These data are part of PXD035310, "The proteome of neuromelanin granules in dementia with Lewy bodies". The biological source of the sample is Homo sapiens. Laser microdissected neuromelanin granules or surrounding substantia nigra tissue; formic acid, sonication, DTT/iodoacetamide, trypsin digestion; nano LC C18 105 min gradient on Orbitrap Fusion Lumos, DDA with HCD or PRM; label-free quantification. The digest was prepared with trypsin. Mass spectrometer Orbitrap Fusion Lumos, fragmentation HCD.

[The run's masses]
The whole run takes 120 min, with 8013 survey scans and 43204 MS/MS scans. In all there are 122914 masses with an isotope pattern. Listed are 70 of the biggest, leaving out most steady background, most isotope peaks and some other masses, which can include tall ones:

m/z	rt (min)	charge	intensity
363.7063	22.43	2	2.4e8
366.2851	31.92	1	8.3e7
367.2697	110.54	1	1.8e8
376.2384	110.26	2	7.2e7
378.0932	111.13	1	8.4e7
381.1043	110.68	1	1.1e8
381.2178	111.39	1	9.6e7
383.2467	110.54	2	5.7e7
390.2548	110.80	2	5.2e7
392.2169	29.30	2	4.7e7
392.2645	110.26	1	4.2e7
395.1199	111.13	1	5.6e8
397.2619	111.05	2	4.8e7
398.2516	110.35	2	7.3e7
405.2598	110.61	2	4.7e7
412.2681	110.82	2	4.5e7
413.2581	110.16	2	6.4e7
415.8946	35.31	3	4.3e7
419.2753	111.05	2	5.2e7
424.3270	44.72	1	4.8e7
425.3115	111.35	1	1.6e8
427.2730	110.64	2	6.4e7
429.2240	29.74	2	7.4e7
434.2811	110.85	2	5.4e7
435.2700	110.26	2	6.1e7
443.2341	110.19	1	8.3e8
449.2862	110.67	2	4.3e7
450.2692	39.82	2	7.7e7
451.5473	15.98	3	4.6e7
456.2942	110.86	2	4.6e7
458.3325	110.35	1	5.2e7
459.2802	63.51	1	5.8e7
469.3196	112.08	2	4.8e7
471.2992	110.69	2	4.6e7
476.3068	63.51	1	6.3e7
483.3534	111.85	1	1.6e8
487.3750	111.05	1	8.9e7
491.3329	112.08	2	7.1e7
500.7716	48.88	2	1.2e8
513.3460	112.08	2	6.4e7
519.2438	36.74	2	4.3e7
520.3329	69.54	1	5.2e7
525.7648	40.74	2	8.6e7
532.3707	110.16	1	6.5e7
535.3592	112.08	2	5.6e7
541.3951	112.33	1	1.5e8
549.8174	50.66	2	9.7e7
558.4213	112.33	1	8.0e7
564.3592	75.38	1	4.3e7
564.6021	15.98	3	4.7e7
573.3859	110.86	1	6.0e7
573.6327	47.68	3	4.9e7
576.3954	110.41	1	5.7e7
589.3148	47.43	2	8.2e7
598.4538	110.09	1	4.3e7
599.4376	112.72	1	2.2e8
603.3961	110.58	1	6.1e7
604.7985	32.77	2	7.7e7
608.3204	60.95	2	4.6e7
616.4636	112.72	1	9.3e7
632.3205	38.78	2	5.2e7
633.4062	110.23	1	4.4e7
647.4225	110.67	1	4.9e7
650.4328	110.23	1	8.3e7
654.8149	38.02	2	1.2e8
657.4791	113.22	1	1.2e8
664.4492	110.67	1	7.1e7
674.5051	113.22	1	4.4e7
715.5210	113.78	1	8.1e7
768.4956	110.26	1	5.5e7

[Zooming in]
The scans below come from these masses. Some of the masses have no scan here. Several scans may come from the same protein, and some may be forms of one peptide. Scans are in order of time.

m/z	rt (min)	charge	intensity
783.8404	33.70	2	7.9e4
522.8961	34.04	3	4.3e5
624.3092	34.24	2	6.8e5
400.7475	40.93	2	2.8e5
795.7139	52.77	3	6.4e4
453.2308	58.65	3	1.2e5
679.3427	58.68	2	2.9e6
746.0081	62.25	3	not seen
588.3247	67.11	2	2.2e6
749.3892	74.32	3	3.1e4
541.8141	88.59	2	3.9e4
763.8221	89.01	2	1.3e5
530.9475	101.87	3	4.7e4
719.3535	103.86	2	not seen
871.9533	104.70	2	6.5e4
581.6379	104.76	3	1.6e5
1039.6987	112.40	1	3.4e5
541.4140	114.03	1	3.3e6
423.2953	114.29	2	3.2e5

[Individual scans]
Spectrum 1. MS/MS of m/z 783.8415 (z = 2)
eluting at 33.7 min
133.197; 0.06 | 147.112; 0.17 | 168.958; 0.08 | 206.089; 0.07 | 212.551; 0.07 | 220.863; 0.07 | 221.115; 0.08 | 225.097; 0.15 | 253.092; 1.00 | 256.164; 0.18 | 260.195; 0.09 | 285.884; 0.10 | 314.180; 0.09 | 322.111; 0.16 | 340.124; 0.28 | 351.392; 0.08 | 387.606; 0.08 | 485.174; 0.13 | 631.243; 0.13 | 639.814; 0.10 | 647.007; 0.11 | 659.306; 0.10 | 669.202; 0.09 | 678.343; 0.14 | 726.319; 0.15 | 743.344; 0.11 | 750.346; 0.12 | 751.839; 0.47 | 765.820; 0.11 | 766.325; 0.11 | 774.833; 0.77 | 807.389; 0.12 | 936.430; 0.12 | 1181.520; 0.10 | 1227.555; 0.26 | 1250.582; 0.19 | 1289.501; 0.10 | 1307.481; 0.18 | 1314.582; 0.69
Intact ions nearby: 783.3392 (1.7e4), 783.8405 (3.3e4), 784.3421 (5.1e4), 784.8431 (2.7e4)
Hits:
- DHSYQEEAAM[Oxidation]ELK | 0.99
Identified fragments:
| m/z | ion |
|---|---|
| 147.112 | y1 |
| 225.097 | a2 |
| 253.092 | b2 |
| 260.195 | y2 |
| 322.111 | b3-H2O |
| 340.124 | b3 |
| 485.174 | b4-H2O |
| 631.243 | b5 |
| 678.343 | y6 |
| 726.319 | y12^2 |
| 751.839 | precursor-CH4SO^2 |
| 774.833 | precursor-H2O^2 |
| 807.389 | y7 |
| 936.430 | y8 |
| 1227.555 | y10 |
| 1250.582 | y11-CH4SO |
| 1307.481 | b11 |
| 1314.582 | y11 |

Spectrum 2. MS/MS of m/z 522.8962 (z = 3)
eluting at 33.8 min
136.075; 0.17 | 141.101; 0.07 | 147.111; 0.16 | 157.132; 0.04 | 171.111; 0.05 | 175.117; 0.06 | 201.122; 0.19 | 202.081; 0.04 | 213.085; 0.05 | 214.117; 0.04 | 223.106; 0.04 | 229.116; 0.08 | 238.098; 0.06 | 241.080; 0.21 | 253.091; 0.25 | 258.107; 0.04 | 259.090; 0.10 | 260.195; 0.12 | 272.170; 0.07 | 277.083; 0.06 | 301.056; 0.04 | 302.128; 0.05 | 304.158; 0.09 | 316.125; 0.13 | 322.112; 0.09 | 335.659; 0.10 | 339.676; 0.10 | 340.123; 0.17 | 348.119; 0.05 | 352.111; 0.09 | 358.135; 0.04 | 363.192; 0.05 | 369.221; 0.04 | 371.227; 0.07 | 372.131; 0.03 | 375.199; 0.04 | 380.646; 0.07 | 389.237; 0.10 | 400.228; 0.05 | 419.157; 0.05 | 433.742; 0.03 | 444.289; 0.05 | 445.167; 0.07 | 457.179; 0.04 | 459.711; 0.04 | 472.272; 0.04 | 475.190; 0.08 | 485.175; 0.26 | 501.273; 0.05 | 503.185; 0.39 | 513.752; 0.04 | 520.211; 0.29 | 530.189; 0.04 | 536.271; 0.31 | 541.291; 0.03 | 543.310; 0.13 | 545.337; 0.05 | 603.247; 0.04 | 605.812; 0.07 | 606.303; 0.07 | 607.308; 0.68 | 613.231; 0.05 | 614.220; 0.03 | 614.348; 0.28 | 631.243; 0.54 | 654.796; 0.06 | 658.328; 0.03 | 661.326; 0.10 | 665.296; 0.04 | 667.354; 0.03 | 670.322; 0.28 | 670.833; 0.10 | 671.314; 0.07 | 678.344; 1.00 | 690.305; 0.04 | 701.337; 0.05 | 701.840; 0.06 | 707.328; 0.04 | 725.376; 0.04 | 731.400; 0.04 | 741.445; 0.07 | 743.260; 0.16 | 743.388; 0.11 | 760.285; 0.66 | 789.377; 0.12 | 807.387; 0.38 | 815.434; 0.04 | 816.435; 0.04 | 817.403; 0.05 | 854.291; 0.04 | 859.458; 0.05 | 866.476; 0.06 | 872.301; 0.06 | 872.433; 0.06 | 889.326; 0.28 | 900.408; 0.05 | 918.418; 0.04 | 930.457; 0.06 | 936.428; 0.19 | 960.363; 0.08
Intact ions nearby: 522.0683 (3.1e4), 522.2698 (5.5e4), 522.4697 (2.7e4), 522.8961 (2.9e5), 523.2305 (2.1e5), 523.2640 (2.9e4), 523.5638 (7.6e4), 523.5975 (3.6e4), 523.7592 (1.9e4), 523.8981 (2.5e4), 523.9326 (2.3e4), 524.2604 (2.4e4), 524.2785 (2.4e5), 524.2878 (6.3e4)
The same neutral mass as scan 1, at another charge and at about the same time. Recurring here: scan 1's b2, b3, b5, y1, y2, y6, y7 and y8.
Hits:
- DHSYQEEAAM[Oxidation]ELK | 0.98
Identified fragments:
| m/z | ion |
|---|---|
| 136.075 | immonium Y |
| 147.111 | y1 |
| 241.080 | EE-H2O internal |
| 253.091 | b2 |
| 258.107 | QE internal |
| 259.090 | EE internal |
| 260.195 | y2 |
| 277.083 | M[Oxidation]E internal |
| 304.158 | y5^2 |
| 316.125 | b5^2 |
| 322.112 | b3-H2O |
| 339.676 | y6^2 |
| 340.123 | b3 |
| 348.119 | AM[Oxidation]E internal |
| 371.227 | y3-H2O |
| 372.131 | b6-NH3^2 |
| 380.646 | b6^2 |
| 389.237 | y3 |
| 419.157 | EAAM[Oxidation] internal |
| 445.167 | b7^2 |
| 459.711 | y8-H2O^2 |
| 472.272 | y4-CH4SO |
| 475.190 | a4 |
| 485.175 | b4-H2O |
| 503.185 | b4 |
| 536.271 | y4 |
| 543.310 | y5-CH4SO |
| 603.247 | a5 |
| 607.308 | y5 |
| 613.231 | b5-H2O |
| 614.220 | b5-NH3 |
| 614.348 | y6-CH4SO |
| 631.243 | b5 |
| 678.344 | y6 |
| 743.260 | b6-NH3 |
| 743.388 | y7-CH4SO |
| 760.285 | b6 |
| 789.377 | y7-H2O |
| 807.387 | y7 |
| 872.301 | b7-NH3 |
| 872.433 | y8-CH4SO |
| 889.326 | b7 |
| 918.418 | y8-H2O |
| 936.428 | y8 |
| 960.363 | b8 |

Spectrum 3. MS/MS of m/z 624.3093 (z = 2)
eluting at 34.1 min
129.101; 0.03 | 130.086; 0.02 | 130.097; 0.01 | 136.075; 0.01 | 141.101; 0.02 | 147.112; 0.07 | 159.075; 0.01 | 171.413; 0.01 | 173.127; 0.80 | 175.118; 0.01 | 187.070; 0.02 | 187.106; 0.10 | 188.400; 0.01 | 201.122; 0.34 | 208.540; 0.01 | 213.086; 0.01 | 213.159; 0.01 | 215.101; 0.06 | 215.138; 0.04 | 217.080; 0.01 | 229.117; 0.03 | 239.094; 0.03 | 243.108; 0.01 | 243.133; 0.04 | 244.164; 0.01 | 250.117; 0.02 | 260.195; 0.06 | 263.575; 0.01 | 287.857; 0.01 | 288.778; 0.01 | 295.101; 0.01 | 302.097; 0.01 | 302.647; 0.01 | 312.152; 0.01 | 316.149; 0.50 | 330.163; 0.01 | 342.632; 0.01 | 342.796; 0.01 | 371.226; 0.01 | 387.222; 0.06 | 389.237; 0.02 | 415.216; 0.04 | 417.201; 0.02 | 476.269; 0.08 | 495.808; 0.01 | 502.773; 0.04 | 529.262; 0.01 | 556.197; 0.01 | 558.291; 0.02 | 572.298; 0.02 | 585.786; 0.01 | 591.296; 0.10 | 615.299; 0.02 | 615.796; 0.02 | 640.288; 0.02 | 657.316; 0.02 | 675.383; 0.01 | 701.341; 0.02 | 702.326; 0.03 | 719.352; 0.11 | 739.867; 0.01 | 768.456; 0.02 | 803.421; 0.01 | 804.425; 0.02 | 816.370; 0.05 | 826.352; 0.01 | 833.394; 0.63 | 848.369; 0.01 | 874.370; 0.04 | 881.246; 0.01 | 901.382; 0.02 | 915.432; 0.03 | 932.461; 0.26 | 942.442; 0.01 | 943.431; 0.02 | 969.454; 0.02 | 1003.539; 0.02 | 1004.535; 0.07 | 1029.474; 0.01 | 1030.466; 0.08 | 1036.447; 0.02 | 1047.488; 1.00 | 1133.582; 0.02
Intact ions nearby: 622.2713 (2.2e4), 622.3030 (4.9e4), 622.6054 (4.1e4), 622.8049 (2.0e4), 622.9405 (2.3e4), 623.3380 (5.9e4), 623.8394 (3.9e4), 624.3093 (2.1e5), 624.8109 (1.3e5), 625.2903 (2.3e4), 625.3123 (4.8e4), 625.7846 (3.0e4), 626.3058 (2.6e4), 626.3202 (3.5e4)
Hits:
- SLDVNQDSELK | 0.99
Identified fragments:
| m/z | ion |
|---|---|
| 129.101 | y1-H2O |
| 130.086 | y1-NH3 |
| 147.112 | y1 |
| 173.127 | a2 |
| 187.106 | DV-CO internal |
| 201.122 | b2 |
| 215.101 | DV internal |
| 215.138 | EL-CO internal |
| 217.080 | SE internal |
| 229.117 | LD internal |
| 243.108 | NQ internal |
| 243.133 | EL internal |
| 260.195 | y2 |
| 312.152 | SEL-H2O internal |
| 316.149 | b3 |
| 330.163 | SEL internal |
| 371.226 | y3-H2O |
| 387.222 | a4 |
| 389.237 | y3 |
| 415.216 | b4 |
| 417.201 | y7^2 |
| 476.269 | y4 |
| 529.262 | b5 |
| 591.296 | y5 |
| 615.299 | precursor-H2O^2 |
| 615.796 | precursor-NH3^2 |
| 640.288 | b6-NH3 |
| 657.316 | b6 |
| 701.341 | y6-H2O |
| 702.326 | y6-NH3 |
| 719.352 | y6 |
| 816.370 | y7-NH3 |
| 833.394 | y7 |
| 915.432 | y8-NH3 |
| 932.461 | y8 |
| 1029.474 | y9-H2O |
| 1030.466 | y9-NH3 |
| 1047.488 | y9 |

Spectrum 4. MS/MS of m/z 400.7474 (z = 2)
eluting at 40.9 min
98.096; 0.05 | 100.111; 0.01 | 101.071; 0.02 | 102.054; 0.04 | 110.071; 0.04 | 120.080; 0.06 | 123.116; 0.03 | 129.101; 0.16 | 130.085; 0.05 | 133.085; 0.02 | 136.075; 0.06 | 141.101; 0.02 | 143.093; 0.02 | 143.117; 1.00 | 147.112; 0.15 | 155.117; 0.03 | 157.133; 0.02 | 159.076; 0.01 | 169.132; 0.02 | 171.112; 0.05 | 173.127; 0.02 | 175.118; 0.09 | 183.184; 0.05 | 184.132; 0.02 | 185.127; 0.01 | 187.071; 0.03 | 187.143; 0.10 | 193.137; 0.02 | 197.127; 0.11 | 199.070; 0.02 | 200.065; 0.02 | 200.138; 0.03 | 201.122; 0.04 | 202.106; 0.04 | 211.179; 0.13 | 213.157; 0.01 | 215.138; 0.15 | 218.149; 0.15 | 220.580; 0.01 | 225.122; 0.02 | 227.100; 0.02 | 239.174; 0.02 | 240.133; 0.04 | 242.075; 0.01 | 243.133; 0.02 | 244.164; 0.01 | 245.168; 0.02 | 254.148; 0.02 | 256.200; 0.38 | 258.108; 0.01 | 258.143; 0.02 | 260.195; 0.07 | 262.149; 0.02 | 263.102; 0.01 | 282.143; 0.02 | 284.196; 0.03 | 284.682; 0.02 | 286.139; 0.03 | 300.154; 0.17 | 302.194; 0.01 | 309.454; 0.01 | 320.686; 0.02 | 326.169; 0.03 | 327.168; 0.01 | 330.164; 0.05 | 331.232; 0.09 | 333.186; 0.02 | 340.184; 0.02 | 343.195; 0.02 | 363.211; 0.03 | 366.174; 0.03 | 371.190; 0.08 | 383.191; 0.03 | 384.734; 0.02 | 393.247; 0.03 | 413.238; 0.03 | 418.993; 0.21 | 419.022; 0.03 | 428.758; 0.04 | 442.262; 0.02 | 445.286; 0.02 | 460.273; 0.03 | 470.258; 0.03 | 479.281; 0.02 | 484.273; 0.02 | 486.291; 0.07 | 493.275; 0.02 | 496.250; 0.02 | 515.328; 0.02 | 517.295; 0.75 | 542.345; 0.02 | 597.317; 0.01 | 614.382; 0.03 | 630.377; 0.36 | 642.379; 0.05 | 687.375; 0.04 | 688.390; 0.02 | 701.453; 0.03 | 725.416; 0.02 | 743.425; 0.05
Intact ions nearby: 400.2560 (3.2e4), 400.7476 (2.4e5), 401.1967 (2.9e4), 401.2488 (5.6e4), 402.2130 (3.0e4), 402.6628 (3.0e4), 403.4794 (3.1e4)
Hits:
- [Carbamidomethyl]-LIGELAK | 0.90
Identified fragments:
| m/z | ion |
|---|---|
| 102.054 | immonium E |
| 129.101 | y1-H2O |
| 130.085 | y1-NH3 |
| 143.117 | a1 |
| 147.112 | y1 |
| 157.133 | LA-CO internal |
| 159.076 | GE-CO internal |
| 171.112 | b1 |
| 185.127 | LA internal |
| 187.071 | GE internal |
| 200.138 | y2-H2O |
| 201.122 | y2-NH3 |
| 215.138 | EL-CO internal |
| 218.149 | y2 |
| 225.122 | EL-H2O internal |
| 243.133 | EL internal |
| 256.200 | a2 |
| 282.143 | IGE-H2O internal |
| 284.196 | b2 |
| 300.154 | IGE internal |
| 331.232 | y3 |
| 371.190 | GELA internal |
| 413.238 | IGEL internal |
| 442.262 | y4-H2O |
| 460.273 | y4 |
| 470.258 | b4 |
| 517.295 | y5 |
| 630.377 | y6 |

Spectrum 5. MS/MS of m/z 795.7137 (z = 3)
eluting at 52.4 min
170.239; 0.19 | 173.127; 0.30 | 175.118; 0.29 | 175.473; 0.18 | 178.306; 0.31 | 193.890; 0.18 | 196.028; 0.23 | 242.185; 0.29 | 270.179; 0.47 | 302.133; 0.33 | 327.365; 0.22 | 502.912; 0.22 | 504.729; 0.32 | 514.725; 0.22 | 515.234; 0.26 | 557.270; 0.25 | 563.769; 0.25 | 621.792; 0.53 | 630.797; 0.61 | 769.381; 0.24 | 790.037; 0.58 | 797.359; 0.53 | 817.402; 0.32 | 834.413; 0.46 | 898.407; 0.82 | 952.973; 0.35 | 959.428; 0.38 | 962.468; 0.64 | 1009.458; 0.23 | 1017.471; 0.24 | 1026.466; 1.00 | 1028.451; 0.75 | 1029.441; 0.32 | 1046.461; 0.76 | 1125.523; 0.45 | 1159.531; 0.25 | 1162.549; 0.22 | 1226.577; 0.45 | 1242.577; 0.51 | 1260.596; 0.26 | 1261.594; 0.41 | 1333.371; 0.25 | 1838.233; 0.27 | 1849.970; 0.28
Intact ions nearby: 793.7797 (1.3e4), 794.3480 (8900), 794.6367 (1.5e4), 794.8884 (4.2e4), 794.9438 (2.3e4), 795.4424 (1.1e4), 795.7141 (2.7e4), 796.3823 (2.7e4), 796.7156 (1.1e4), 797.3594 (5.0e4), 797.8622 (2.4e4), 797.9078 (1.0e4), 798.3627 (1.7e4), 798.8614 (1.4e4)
Hits:
- DSLEKQEESITVQTM[Oxidation]M[Oxidation]NTLR | 0.90
Identified fragments:
| m/z | ion |
|---|---|
| 175.118 | y1 |
| 504.729 | y8-H2O^2 |
| 514.725 | b9-H2O^2 |
| 621.792 | b11-H2O^2 |
| 630.797 | b11^2 |
| 790.037 | precursor-NH3^3 |
| 797.359 | y6 |
| 834.413 | y7-CH4SO |
| 898.407 | y7 |
| 959.428 | b8 |
| 962.468 | y16-NH3^2 |
| 1026.466 | y8 |
| 1028.451 | b9-H2O |
| 1029.441 | b9-NH3 |
| 1046.461 | b9 |
| 1125.523 | y9 |
| 1159.531 | b10 |
| 1226.577 | y10 |
| 1242.577 | b11-H2O |
| 1260.596 | b11 |

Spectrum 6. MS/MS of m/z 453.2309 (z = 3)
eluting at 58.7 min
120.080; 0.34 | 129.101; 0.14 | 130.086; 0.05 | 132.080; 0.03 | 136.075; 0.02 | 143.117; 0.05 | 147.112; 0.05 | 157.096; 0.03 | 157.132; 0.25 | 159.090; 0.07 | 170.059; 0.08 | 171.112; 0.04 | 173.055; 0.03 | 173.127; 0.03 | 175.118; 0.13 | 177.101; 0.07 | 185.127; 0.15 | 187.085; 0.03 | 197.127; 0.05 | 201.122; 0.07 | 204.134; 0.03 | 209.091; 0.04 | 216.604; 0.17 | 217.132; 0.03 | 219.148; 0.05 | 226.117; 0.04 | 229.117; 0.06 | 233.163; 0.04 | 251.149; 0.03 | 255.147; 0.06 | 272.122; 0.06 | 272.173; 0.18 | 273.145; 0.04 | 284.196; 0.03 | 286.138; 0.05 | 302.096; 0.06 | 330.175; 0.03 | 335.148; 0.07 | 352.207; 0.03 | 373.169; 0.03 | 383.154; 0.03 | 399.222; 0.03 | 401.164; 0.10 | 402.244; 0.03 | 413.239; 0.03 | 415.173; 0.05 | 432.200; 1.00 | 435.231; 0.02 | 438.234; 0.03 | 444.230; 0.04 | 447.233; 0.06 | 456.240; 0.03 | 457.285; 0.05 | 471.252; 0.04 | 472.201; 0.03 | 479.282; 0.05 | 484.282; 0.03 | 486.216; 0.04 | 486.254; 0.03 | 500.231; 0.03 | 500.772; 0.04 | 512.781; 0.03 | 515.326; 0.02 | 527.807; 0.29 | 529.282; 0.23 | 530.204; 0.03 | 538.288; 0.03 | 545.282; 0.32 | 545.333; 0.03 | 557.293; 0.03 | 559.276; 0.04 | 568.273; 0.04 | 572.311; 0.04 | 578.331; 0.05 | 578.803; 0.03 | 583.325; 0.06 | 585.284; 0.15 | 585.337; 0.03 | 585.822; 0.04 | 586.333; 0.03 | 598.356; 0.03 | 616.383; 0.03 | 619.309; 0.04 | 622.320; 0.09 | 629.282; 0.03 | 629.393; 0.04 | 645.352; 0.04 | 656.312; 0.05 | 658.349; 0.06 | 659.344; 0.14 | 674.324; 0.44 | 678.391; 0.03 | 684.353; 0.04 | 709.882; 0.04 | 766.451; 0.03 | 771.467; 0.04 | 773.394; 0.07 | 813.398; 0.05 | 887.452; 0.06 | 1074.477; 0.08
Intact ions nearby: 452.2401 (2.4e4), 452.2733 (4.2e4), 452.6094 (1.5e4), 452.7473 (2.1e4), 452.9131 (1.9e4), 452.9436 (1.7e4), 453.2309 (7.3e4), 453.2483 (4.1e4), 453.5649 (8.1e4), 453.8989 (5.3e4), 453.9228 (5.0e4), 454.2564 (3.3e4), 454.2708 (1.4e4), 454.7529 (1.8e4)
Hits:
- ALVGDEVELPC[Carbamidomethyl]R | 0.99
Identified fragments:
| m/z | ion |
|---|---|
| 129.101 | VG-CO internal |
| 157.096 | VG internal |
| 157.132 | a2 |
| 173.055 | GD internal |
| 175.118 | y1 |
| 185.127 | b2 |
| 201.122 | EV-CO internal |
| 216.604 | y3^2 |
| 229.117 | EV internal |
| 272.122 | VGD internal |
| 273.145 | y4^2 |
| 284.196 | b3 |
| 302.096 | GDE internal |
| 335.148 | y2 |
| 401.164 | VGDE internal |
| 415.173 | y3-NH3 |
| 432.200 | y3 |
| 438.234 | b5-H2O |
| 456.240 | b5 |
| 500.231 | y8-H2O^2 |
| 545.282 | y4 |
| 557.293 | a6 |
| 585.284 | b6 |
| 656.312 | y5-H2O |
| 674.324 | y5 |
| 684.353 | b7 |
| 773.394 | y6 |
| 813.398 | b8 |
| 1074.477 | y9 |

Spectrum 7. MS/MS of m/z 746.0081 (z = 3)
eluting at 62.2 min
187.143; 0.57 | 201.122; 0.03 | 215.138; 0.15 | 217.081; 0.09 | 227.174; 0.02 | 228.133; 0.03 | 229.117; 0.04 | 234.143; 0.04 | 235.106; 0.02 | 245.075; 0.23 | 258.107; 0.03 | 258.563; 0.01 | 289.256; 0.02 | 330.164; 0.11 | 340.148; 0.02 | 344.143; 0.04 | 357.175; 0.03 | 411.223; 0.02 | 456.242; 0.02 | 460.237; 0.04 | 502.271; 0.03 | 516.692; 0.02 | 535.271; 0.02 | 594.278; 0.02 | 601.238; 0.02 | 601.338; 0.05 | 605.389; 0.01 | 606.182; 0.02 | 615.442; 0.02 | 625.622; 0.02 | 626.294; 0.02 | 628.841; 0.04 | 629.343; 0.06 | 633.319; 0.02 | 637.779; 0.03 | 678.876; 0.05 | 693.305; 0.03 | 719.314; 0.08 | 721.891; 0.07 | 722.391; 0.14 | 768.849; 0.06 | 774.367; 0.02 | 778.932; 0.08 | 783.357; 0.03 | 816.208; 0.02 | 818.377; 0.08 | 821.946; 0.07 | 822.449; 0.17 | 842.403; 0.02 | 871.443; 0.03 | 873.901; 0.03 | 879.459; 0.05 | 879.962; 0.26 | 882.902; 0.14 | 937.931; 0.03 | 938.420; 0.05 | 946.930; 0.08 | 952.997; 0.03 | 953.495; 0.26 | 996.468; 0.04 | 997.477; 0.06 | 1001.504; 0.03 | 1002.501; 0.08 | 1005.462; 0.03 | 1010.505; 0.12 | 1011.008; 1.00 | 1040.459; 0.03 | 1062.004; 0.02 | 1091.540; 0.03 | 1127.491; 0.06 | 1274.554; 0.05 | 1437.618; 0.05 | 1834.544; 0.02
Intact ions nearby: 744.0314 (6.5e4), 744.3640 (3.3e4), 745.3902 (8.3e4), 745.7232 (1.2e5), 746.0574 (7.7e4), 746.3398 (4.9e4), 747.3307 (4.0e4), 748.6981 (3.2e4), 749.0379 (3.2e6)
Hits:
- DEVQEVVYFSAADH[Carbamidomethyl]EPESK | 0.60
- DEVQEVVYFSAADHE[Carbamidomethyl]PESK | 0.15
The doubt is over which residue is modified.
Identified fragments for the first candidate:
| m/z | ion |
|---|---|
| 217.081 | a2 |
| 234.143 | y2 |
| 245.075 | b2 |
| 258.107 | AAD internal |
| 344.143 | b3 |
| 357.175 | EVQ internal |
| 456.242 | VQEV internal |
| 460.237 | y4 |
| 601.238 | b5 |
| 637.779 | y11^2 |
| 719.314 | y12^2 |
| 768.849 | y13^2 |
| 783.357 | y6 |
| 818.377 | y14^2 |
| 873.901 | y15-H2O^2 |
| 882.902 | y15^2 |
| 937.931 | y16-H2O^2 |
| 938.420 | y16-NH3^2 |
| 946.930 | y16^2 |
| 996.468 | y17^2 |
| 1040.459 | y9 |
| 1127.491 | y10 |
| 1274.554 | y11 |
| 1437.618 | y12 |

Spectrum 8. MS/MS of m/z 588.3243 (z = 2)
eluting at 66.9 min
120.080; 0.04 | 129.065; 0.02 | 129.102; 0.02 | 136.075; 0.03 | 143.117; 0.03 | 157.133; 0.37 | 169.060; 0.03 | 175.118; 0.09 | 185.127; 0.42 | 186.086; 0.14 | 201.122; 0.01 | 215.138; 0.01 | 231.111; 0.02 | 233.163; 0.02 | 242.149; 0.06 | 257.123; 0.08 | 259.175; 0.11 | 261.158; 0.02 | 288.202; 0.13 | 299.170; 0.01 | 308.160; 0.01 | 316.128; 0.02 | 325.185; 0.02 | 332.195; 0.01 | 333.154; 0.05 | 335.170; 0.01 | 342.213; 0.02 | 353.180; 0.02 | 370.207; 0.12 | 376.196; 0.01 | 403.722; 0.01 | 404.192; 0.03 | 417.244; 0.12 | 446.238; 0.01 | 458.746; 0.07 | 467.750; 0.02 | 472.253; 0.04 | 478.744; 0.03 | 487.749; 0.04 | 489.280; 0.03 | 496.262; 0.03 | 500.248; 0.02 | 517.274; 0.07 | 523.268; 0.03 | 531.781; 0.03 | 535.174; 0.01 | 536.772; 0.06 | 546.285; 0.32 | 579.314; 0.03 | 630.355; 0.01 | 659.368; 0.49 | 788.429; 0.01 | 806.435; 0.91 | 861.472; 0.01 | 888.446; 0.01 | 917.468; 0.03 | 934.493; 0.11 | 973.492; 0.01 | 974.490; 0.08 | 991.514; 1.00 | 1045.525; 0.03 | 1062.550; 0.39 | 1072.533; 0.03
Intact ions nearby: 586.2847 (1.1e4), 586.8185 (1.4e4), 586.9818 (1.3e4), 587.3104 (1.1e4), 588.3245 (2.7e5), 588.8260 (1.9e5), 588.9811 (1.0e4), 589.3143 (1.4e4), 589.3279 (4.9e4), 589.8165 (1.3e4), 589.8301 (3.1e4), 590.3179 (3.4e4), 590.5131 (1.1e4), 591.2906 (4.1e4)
Hits:
- LAGQFLEELR | 0.99
Identified fragments:
| m/z | ion |
|---|---|
| 120.080 | immonium F |
| 129.065 | AG internal |
| 157.133 | a2 |
| 175.118 | y1 |
| 185.127 | b2 |
| 186.086 | GQ internal |
| 233.163 | FL-CO internal |
| 242.149 | b3 |
| 257.123 | AGQ internal |
| 261.158 | FL internal |
| 288.202 | y2 |
| 333.154 | GQF internal |
| 342.213 | a4 |
| 353.180 | b4-NH3 |
| 370.207 | b4 |
| 403.722 | y6^2 |
| 404.192 | AGQF internal |
| 417.244 | y3 |
| 446.238 | GQFL internal |
| 458.746 | y7-H2O^2 |
| 467.750 | y7^2 |
| 487.749 | y8-NH3^2 |
| 489.280 | a5 |
| 496.262 | y8^2 |
| 500.248 | b5-NH3 |
| 517.274 | b5 |
| 523.268 | y9-NH3^2 |
| 531.781 | y9^2 |
| 546.285 | y4 |
| 579.314 | precursor-H2O^2 |
| 630.355 | b6 |
| 659.368 | y5 |
| 788.429 | y6-H2O |
| 806.435 | y6 |
| 888.446 | b8 |
| 917.468 | y7-NH3 |
| 934.493 | y7 |
| 974.490 | y8-NH3 |
| 991.514 | y8 |
| 1045.525 | y9-NH3 |
| 1062.550 | y9 |

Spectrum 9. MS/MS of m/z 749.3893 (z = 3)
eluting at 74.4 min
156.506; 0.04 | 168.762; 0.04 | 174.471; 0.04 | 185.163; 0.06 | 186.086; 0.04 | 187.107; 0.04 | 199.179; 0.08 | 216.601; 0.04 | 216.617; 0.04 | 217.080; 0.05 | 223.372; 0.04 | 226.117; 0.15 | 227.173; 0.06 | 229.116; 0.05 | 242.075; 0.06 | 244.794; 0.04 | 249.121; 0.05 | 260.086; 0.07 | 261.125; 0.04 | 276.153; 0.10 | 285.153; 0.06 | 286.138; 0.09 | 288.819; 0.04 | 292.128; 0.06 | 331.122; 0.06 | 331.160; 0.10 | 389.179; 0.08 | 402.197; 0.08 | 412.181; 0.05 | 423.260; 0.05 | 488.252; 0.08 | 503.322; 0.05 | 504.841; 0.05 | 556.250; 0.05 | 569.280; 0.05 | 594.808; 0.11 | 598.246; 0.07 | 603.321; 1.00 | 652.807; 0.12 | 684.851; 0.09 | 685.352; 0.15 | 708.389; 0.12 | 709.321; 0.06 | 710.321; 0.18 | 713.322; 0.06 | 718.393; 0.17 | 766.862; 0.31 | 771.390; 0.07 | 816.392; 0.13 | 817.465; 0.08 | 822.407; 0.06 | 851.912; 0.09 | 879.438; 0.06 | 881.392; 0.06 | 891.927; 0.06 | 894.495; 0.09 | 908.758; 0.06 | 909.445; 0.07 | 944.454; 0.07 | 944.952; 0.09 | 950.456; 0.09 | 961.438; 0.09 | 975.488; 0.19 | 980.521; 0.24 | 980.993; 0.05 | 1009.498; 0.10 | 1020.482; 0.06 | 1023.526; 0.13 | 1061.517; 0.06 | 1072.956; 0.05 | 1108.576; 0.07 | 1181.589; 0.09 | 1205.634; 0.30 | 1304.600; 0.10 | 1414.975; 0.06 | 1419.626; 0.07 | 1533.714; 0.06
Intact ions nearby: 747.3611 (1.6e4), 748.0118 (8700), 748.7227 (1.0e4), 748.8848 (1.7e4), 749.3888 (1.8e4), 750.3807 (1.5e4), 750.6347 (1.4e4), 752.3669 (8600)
Hits:
- SDQHIQLQLSAESVGEVYIK with an M+2 precursor | 0.90
Identified fragments:
| m/z | ion |
|---|---|
| 331.122 | b3 |
| 423.260 | y3 |
| 708.389 | y6 |
| 709.321 | b6 |
| 710.321 | b6 M+1 |
| 822.407 | b7 |
| 894.495 | y8 |
| 950.456 | b8 |
| 1023.526 | y9 |
| 1181.589 | y11 |

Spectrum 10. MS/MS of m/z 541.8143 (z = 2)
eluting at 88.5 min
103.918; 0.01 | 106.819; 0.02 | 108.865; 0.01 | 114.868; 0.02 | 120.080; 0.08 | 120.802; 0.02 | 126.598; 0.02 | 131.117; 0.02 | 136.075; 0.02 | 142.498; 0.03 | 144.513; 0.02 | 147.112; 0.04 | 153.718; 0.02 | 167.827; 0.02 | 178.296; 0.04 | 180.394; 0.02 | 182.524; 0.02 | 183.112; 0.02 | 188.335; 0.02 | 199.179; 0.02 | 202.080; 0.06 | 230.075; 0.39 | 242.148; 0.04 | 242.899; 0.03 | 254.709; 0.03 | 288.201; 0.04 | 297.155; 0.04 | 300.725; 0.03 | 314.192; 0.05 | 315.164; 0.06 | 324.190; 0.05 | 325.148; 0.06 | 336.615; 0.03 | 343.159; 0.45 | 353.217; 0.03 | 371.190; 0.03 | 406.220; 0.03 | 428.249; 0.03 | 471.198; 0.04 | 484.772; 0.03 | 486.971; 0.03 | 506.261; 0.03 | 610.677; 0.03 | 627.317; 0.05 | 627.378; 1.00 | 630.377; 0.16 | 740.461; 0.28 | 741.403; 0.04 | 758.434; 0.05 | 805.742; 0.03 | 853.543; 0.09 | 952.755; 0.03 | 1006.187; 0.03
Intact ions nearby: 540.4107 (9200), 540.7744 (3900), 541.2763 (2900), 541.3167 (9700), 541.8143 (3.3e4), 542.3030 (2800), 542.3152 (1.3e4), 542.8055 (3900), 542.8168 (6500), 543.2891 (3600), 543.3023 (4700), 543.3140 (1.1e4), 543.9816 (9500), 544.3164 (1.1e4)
Hits:
- DNLIPAAQLK | 0.90
Identified fragments:
| m/z | ion |
|---|---|
| 147.112 | y1 |
| 202.080 | a2 |
| 230.075 | b2 |
| 242.148 | QL internal |
| 314.192 | y6^2 |
| 315.164 | a3 |
| 325.148 | b3-H2O |
| 343.159 | b3 |
| 353.217 | IPAA internal |
| 627.378 | y6 |
| 740.461 | y7 |
| 853.543 | y8 |

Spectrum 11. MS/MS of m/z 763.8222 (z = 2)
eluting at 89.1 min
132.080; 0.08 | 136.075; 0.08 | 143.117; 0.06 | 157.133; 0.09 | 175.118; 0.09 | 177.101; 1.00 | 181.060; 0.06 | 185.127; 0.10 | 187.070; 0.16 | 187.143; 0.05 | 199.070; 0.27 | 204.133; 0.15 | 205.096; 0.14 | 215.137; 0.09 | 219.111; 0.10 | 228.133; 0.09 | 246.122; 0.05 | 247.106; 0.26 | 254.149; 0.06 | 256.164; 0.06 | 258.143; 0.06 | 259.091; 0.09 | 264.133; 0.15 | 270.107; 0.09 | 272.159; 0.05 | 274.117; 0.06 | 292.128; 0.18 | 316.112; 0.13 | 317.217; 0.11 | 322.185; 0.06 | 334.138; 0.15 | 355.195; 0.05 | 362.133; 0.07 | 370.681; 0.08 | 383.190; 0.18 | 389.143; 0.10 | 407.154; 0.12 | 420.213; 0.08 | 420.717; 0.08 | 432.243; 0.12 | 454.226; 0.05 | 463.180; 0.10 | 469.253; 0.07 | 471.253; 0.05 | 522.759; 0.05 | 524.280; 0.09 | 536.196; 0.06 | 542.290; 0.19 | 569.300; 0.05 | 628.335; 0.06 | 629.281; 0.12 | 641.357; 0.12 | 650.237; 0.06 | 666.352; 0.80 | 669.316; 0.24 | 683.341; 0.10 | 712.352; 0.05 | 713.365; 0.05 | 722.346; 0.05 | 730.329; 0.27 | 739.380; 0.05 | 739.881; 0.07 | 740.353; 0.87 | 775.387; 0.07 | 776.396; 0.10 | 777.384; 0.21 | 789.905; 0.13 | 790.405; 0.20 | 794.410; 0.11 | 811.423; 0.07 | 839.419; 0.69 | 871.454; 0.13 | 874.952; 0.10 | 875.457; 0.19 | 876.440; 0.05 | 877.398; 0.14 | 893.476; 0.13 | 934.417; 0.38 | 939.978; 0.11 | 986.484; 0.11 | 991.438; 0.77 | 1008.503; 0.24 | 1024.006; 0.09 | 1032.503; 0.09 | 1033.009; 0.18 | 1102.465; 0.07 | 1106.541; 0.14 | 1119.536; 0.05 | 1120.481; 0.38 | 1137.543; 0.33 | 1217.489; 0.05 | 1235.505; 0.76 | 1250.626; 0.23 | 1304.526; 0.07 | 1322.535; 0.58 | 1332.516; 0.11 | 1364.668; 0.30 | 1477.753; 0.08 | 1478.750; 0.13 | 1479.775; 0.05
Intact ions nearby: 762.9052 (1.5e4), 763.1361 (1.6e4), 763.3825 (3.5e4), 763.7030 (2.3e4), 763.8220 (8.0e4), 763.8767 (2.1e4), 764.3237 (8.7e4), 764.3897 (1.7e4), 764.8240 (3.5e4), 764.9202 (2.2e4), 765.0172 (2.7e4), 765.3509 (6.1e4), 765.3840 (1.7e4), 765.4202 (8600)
Hits:
- [Carbamidomethyl]-FSDEGGFTC[Carbamidomethyl]FFR | 0.85
Identified fragments:
| m/z | ion |
|---|---|
| 175.118 | y1 |
| 177.101 | a1 |
| 205.096 | b1 |
| 264.133 | a2 |
| 274.117 | b2-H2O |
| 292.128 | b2 |
| 322.185 | y2 |
| 389.143 | b3-H2O |
| 407.154 | b3 |
| 469.253 | y3 |
| 536.196 | b4 |
| 629.281 | y4 |
| 650.237 | b6 |
| 730.329 | y5 |
| 877.398 | y6 |
| 934.417 | y7 |
| 991.438 | y8 |
| 1102.465 | y9-H2O |
| 1120.481 | y9 |
| 1217.489 | y10-H2O |
| 1235.505 | y10 |
| 1304.526 | y11-H2O |
| 1322.535 | y11 |

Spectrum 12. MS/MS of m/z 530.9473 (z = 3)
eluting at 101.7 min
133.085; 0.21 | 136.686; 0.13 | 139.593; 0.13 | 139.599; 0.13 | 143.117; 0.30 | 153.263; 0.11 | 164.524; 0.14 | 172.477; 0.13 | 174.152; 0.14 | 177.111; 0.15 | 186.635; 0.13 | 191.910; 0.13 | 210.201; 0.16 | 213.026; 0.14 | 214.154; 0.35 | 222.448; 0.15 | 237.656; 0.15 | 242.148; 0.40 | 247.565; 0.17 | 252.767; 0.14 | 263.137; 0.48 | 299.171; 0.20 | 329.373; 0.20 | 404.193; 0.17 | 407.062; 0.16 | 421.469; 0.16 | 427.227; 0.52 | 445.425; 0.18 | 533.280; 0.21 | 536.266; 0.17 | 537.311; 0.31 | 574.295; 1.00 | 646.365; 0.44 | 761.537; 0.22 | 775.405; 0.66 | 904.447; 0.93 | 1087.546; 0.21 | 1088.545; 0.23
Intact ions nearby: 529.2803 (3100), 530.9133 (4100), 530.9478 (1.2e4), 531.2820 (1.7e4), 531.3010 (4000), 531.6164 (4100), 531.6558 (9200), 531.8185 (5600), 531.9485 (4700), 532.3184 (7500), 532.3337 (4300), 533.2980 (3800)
Hits:
- [Carbamidomethyl]-LAGQFLEELRNPF | 0.75
Identified fragments:
| m/z | ion |
|---|---|
| 143.117 | a1 |
| 214.154 | a2 |
| 242.148 | b2 |
| 263.137 | y2 |
| 299.171 | b3 |
| 404.193 | AGQF internal |
| 427.227 | b4 |
| 533.280 | y4 |
| 574.295 | b5 |
| 646.365 | y5 |
| 775.405 | y6 |
| 904.447 | y7 |

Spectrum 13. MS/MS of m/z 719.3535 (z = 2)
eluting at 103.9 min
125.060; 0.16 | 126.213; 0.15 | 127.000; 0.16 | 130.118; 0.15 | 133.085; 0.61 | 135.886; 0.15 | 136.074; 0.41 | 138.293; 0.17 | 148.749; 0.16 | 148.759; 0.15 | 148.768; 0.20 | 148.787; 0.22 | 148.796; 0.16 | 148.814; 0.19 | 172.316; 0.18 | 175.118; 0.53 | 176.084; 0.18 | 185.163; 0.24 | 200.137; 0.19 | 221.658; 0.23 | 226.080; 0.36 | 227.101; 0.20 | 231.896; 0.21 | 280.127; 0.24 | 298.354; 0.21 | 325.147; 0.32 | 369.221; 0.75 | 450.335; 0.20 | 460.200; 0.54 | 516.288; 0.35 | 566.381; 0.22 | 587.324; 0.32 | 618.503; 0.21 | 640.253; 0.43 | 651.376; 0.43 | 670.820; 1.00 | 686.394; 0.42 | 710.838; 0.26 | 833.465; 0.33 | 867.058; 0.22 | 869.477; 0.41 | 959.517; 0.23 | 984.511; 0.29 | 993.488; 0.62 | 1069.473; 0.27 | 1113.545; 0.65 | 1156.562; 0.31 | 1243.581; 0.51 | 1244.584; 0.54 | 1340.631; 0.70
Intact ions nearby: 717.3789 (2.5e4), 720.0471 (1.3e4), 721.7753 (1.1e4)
Hits:
- PPSYC[Carbamidomethyl]FVAFPPR | 0.99
Identified fragments:
| m/z | ion |
|---|---|
| 136.074 | immonium Y |
| 175.118 | y1 |
| 369.221 | y3 |
| 516.288 | y4 |
| 587.324 | y5 |
| 670.820 | y11^2 |
| 686.394 | y6 |
| 710.838 | precursor-NH3^2 |
| 833.465 | y7 |
| 993.488 | y8 |
| 1069.473 | b9 |
| 1243.581 | y10 |
| 1244.584 | y10 M+1 |
| 1340.631 | y11 |

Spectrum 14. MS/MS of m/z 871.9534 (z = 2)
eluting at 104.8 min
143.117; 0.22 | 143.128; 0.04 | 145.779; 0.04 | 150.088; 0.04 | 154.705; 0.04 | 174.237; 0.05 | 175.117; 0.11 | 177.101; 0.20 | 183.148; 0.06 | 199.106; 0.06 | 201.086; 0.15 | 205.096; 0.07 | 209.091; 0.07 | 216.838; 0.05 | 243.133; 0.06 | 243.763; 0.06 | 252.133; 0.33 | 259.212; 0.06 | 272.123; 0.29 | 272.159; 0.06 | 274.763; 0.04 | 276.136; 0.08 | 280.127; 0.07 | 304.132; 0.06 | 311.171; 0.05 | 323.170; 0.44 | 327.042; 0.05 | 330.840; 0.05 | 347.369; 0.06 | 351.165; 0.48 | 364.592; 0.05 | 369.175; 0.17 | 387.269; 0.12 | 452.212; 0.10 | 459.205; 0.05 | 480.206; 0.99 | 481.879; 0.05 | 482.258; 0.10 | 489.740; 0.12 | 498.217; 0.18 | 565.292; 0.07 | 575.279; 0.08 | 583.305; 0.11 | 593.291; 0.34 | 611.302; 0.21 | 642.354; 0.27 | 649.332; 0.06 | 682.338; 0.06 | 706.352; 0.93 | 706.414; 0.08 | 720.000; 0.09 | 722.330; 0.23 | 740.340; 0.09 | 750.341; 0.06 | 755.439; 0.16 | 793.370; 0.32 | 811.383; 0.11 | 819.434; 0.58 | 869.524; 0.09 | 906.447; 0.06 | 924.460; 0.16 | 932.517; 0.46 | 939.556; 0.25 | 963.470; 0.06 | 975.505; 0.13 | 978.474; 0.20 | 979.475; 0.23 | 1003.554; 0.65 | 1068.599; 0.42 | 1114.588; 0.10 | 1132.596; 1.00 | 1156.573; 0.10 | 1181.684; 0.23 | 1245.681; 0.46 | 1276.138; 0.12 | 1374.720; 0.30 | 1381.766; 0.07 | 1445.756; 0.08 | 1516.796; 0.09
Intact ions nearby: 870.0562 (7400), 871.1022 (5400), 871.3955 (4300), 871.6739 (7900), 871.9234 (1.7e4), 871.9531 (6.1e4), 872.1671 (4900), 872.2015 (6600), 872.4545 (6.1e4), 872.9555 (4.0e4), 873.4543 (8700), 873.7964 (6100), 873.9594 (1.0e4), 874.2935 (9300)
Hits:
- EPAAEIEALLGM[Oxidation]DLVR | 0.99
Identified fragments:
| m/z | ion |
|---|---|
| 175.117 | y1 |
| 199.106 | a2 |
| 201.086 | AE internal |
| 209.091 | b2-H2O |
| 243.133 | EI internal |
| 272.123 | AAE internal |
| 280.127 | b3-H2O |
| 351.165 | b4-H2O |
| 369.175 | b4 |
| 387.269 | y3 |
| 480.206 | b5-H2O |
| 482.258 | PAAEI internal |
| 498.217 | b5 |
| 583.305 | a6 |
| 593.291 | b6-H2O |
| 611.302 | b6 |
| 642.354 | y6-CH4SO |
| 649.332 | y5 |
| 706.352 | y6 |
| 722.330 | b7-H2O |
| 740.340 | b7 |
| 755.439 | y7-CH4SO |
| 793.370 | b8-H2O |
| 811.383 | b8 |
| 819.434 | y7 |
| 906.447 | b9-H2O |
| 924.460 | b9 |
| 932.517 | y8 |
| 939.556 | y9-CH4SO |
| 1003.554 | y9 |
| 1068.599 | y10-CH4SO |
| 1114.588 | y10-H2O |
| 1132.596 | y10 |
| 1181.684 | y11-CH4SO |
| 1245.681 | y11 |
| 1374.720 | y12 |
| 1381.766 | y13-CH4SO |
| 1445.756 | y13 |
| 1516.796 | y14 |

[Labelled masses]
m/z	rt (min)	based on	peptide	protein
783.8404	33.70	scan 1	DHSYQEEAAM[Oxidation]ELK	MOG
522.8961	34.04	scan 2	DHSYQEEAAM[Oxidation]ELK	MOG
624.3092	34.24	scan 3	SLDVNQDSELK	S100A13
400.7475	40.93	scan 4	[Carbamidomethyl]-LIGELAK	S100A13
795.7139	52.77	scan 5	DSLEKQEESITVQTM[Oxidation]M[Oxidation]NTLR	SCRN1
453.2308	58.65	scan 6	ALVGDEVELPC[Carbamidomethyl]R	MOG
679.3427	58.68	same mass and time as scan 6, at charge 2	ALVGDEVELPC[Carbamidomethyl]R	MOG
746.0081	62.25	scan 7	DEVQEVVYFSAADH[Carbamidomethyl]EPESK (uncertain)	SCRN1, if the peptide is right
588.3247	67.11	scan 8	LAGQFLEELR	MOG
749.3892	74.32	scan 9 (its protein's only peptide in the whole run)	SDQHIQLQLSAESVGEVYIK with an M+2 precursor	FGF1 (rests on one peptide)
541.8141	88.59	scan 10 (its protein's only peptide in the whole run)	DNLIPAAQLK	DLL4 (rests on one peptide)
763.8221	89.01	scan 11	[Carbamidomethyl]-FSDEGGFTC[Carbamidomethyl]FFR	MOG
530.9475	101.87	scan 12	[Carbamidomethyl]-LAGQFLEELRNPF (uncertain)	MOG, if the peptide is right
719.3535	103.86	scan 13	PPSYC[Carbamidomethyl]FVAFPPR	SCRN1
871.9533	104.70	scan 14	EPAAEIEALLGM[Oxidation]DLVR	SCRN1
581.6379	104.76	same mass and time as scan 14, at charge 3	EPAAEIEALLGM[Oxidation]DLVR	SCRN1
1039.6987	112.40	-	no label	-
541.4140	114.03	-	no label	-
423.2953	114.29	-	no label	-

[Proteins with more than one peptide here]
- Scans 1, 2, 6, 8 and 11: 4 peptides of Myelin-oligodendrocyte glycoprotein (MOG, Q16653). These scans cover residues 43-54, 119-143 and 235-244 of its 247 residues. Scan 12 may belong here too.
- Scans 3 and 4: 2 peptides of Protein S100-A13 (S100A13, Q99584). These scans cover residues 62-72 and 79-85 of its 98 residues.
- Scans 5, 13 and 14: 3 peptides of Secernin-1 (SCRN1, Q12765). These scans cover residues 5-16, 99-114 and 240-259 of its 414 residues. Scan 7 may belong here too.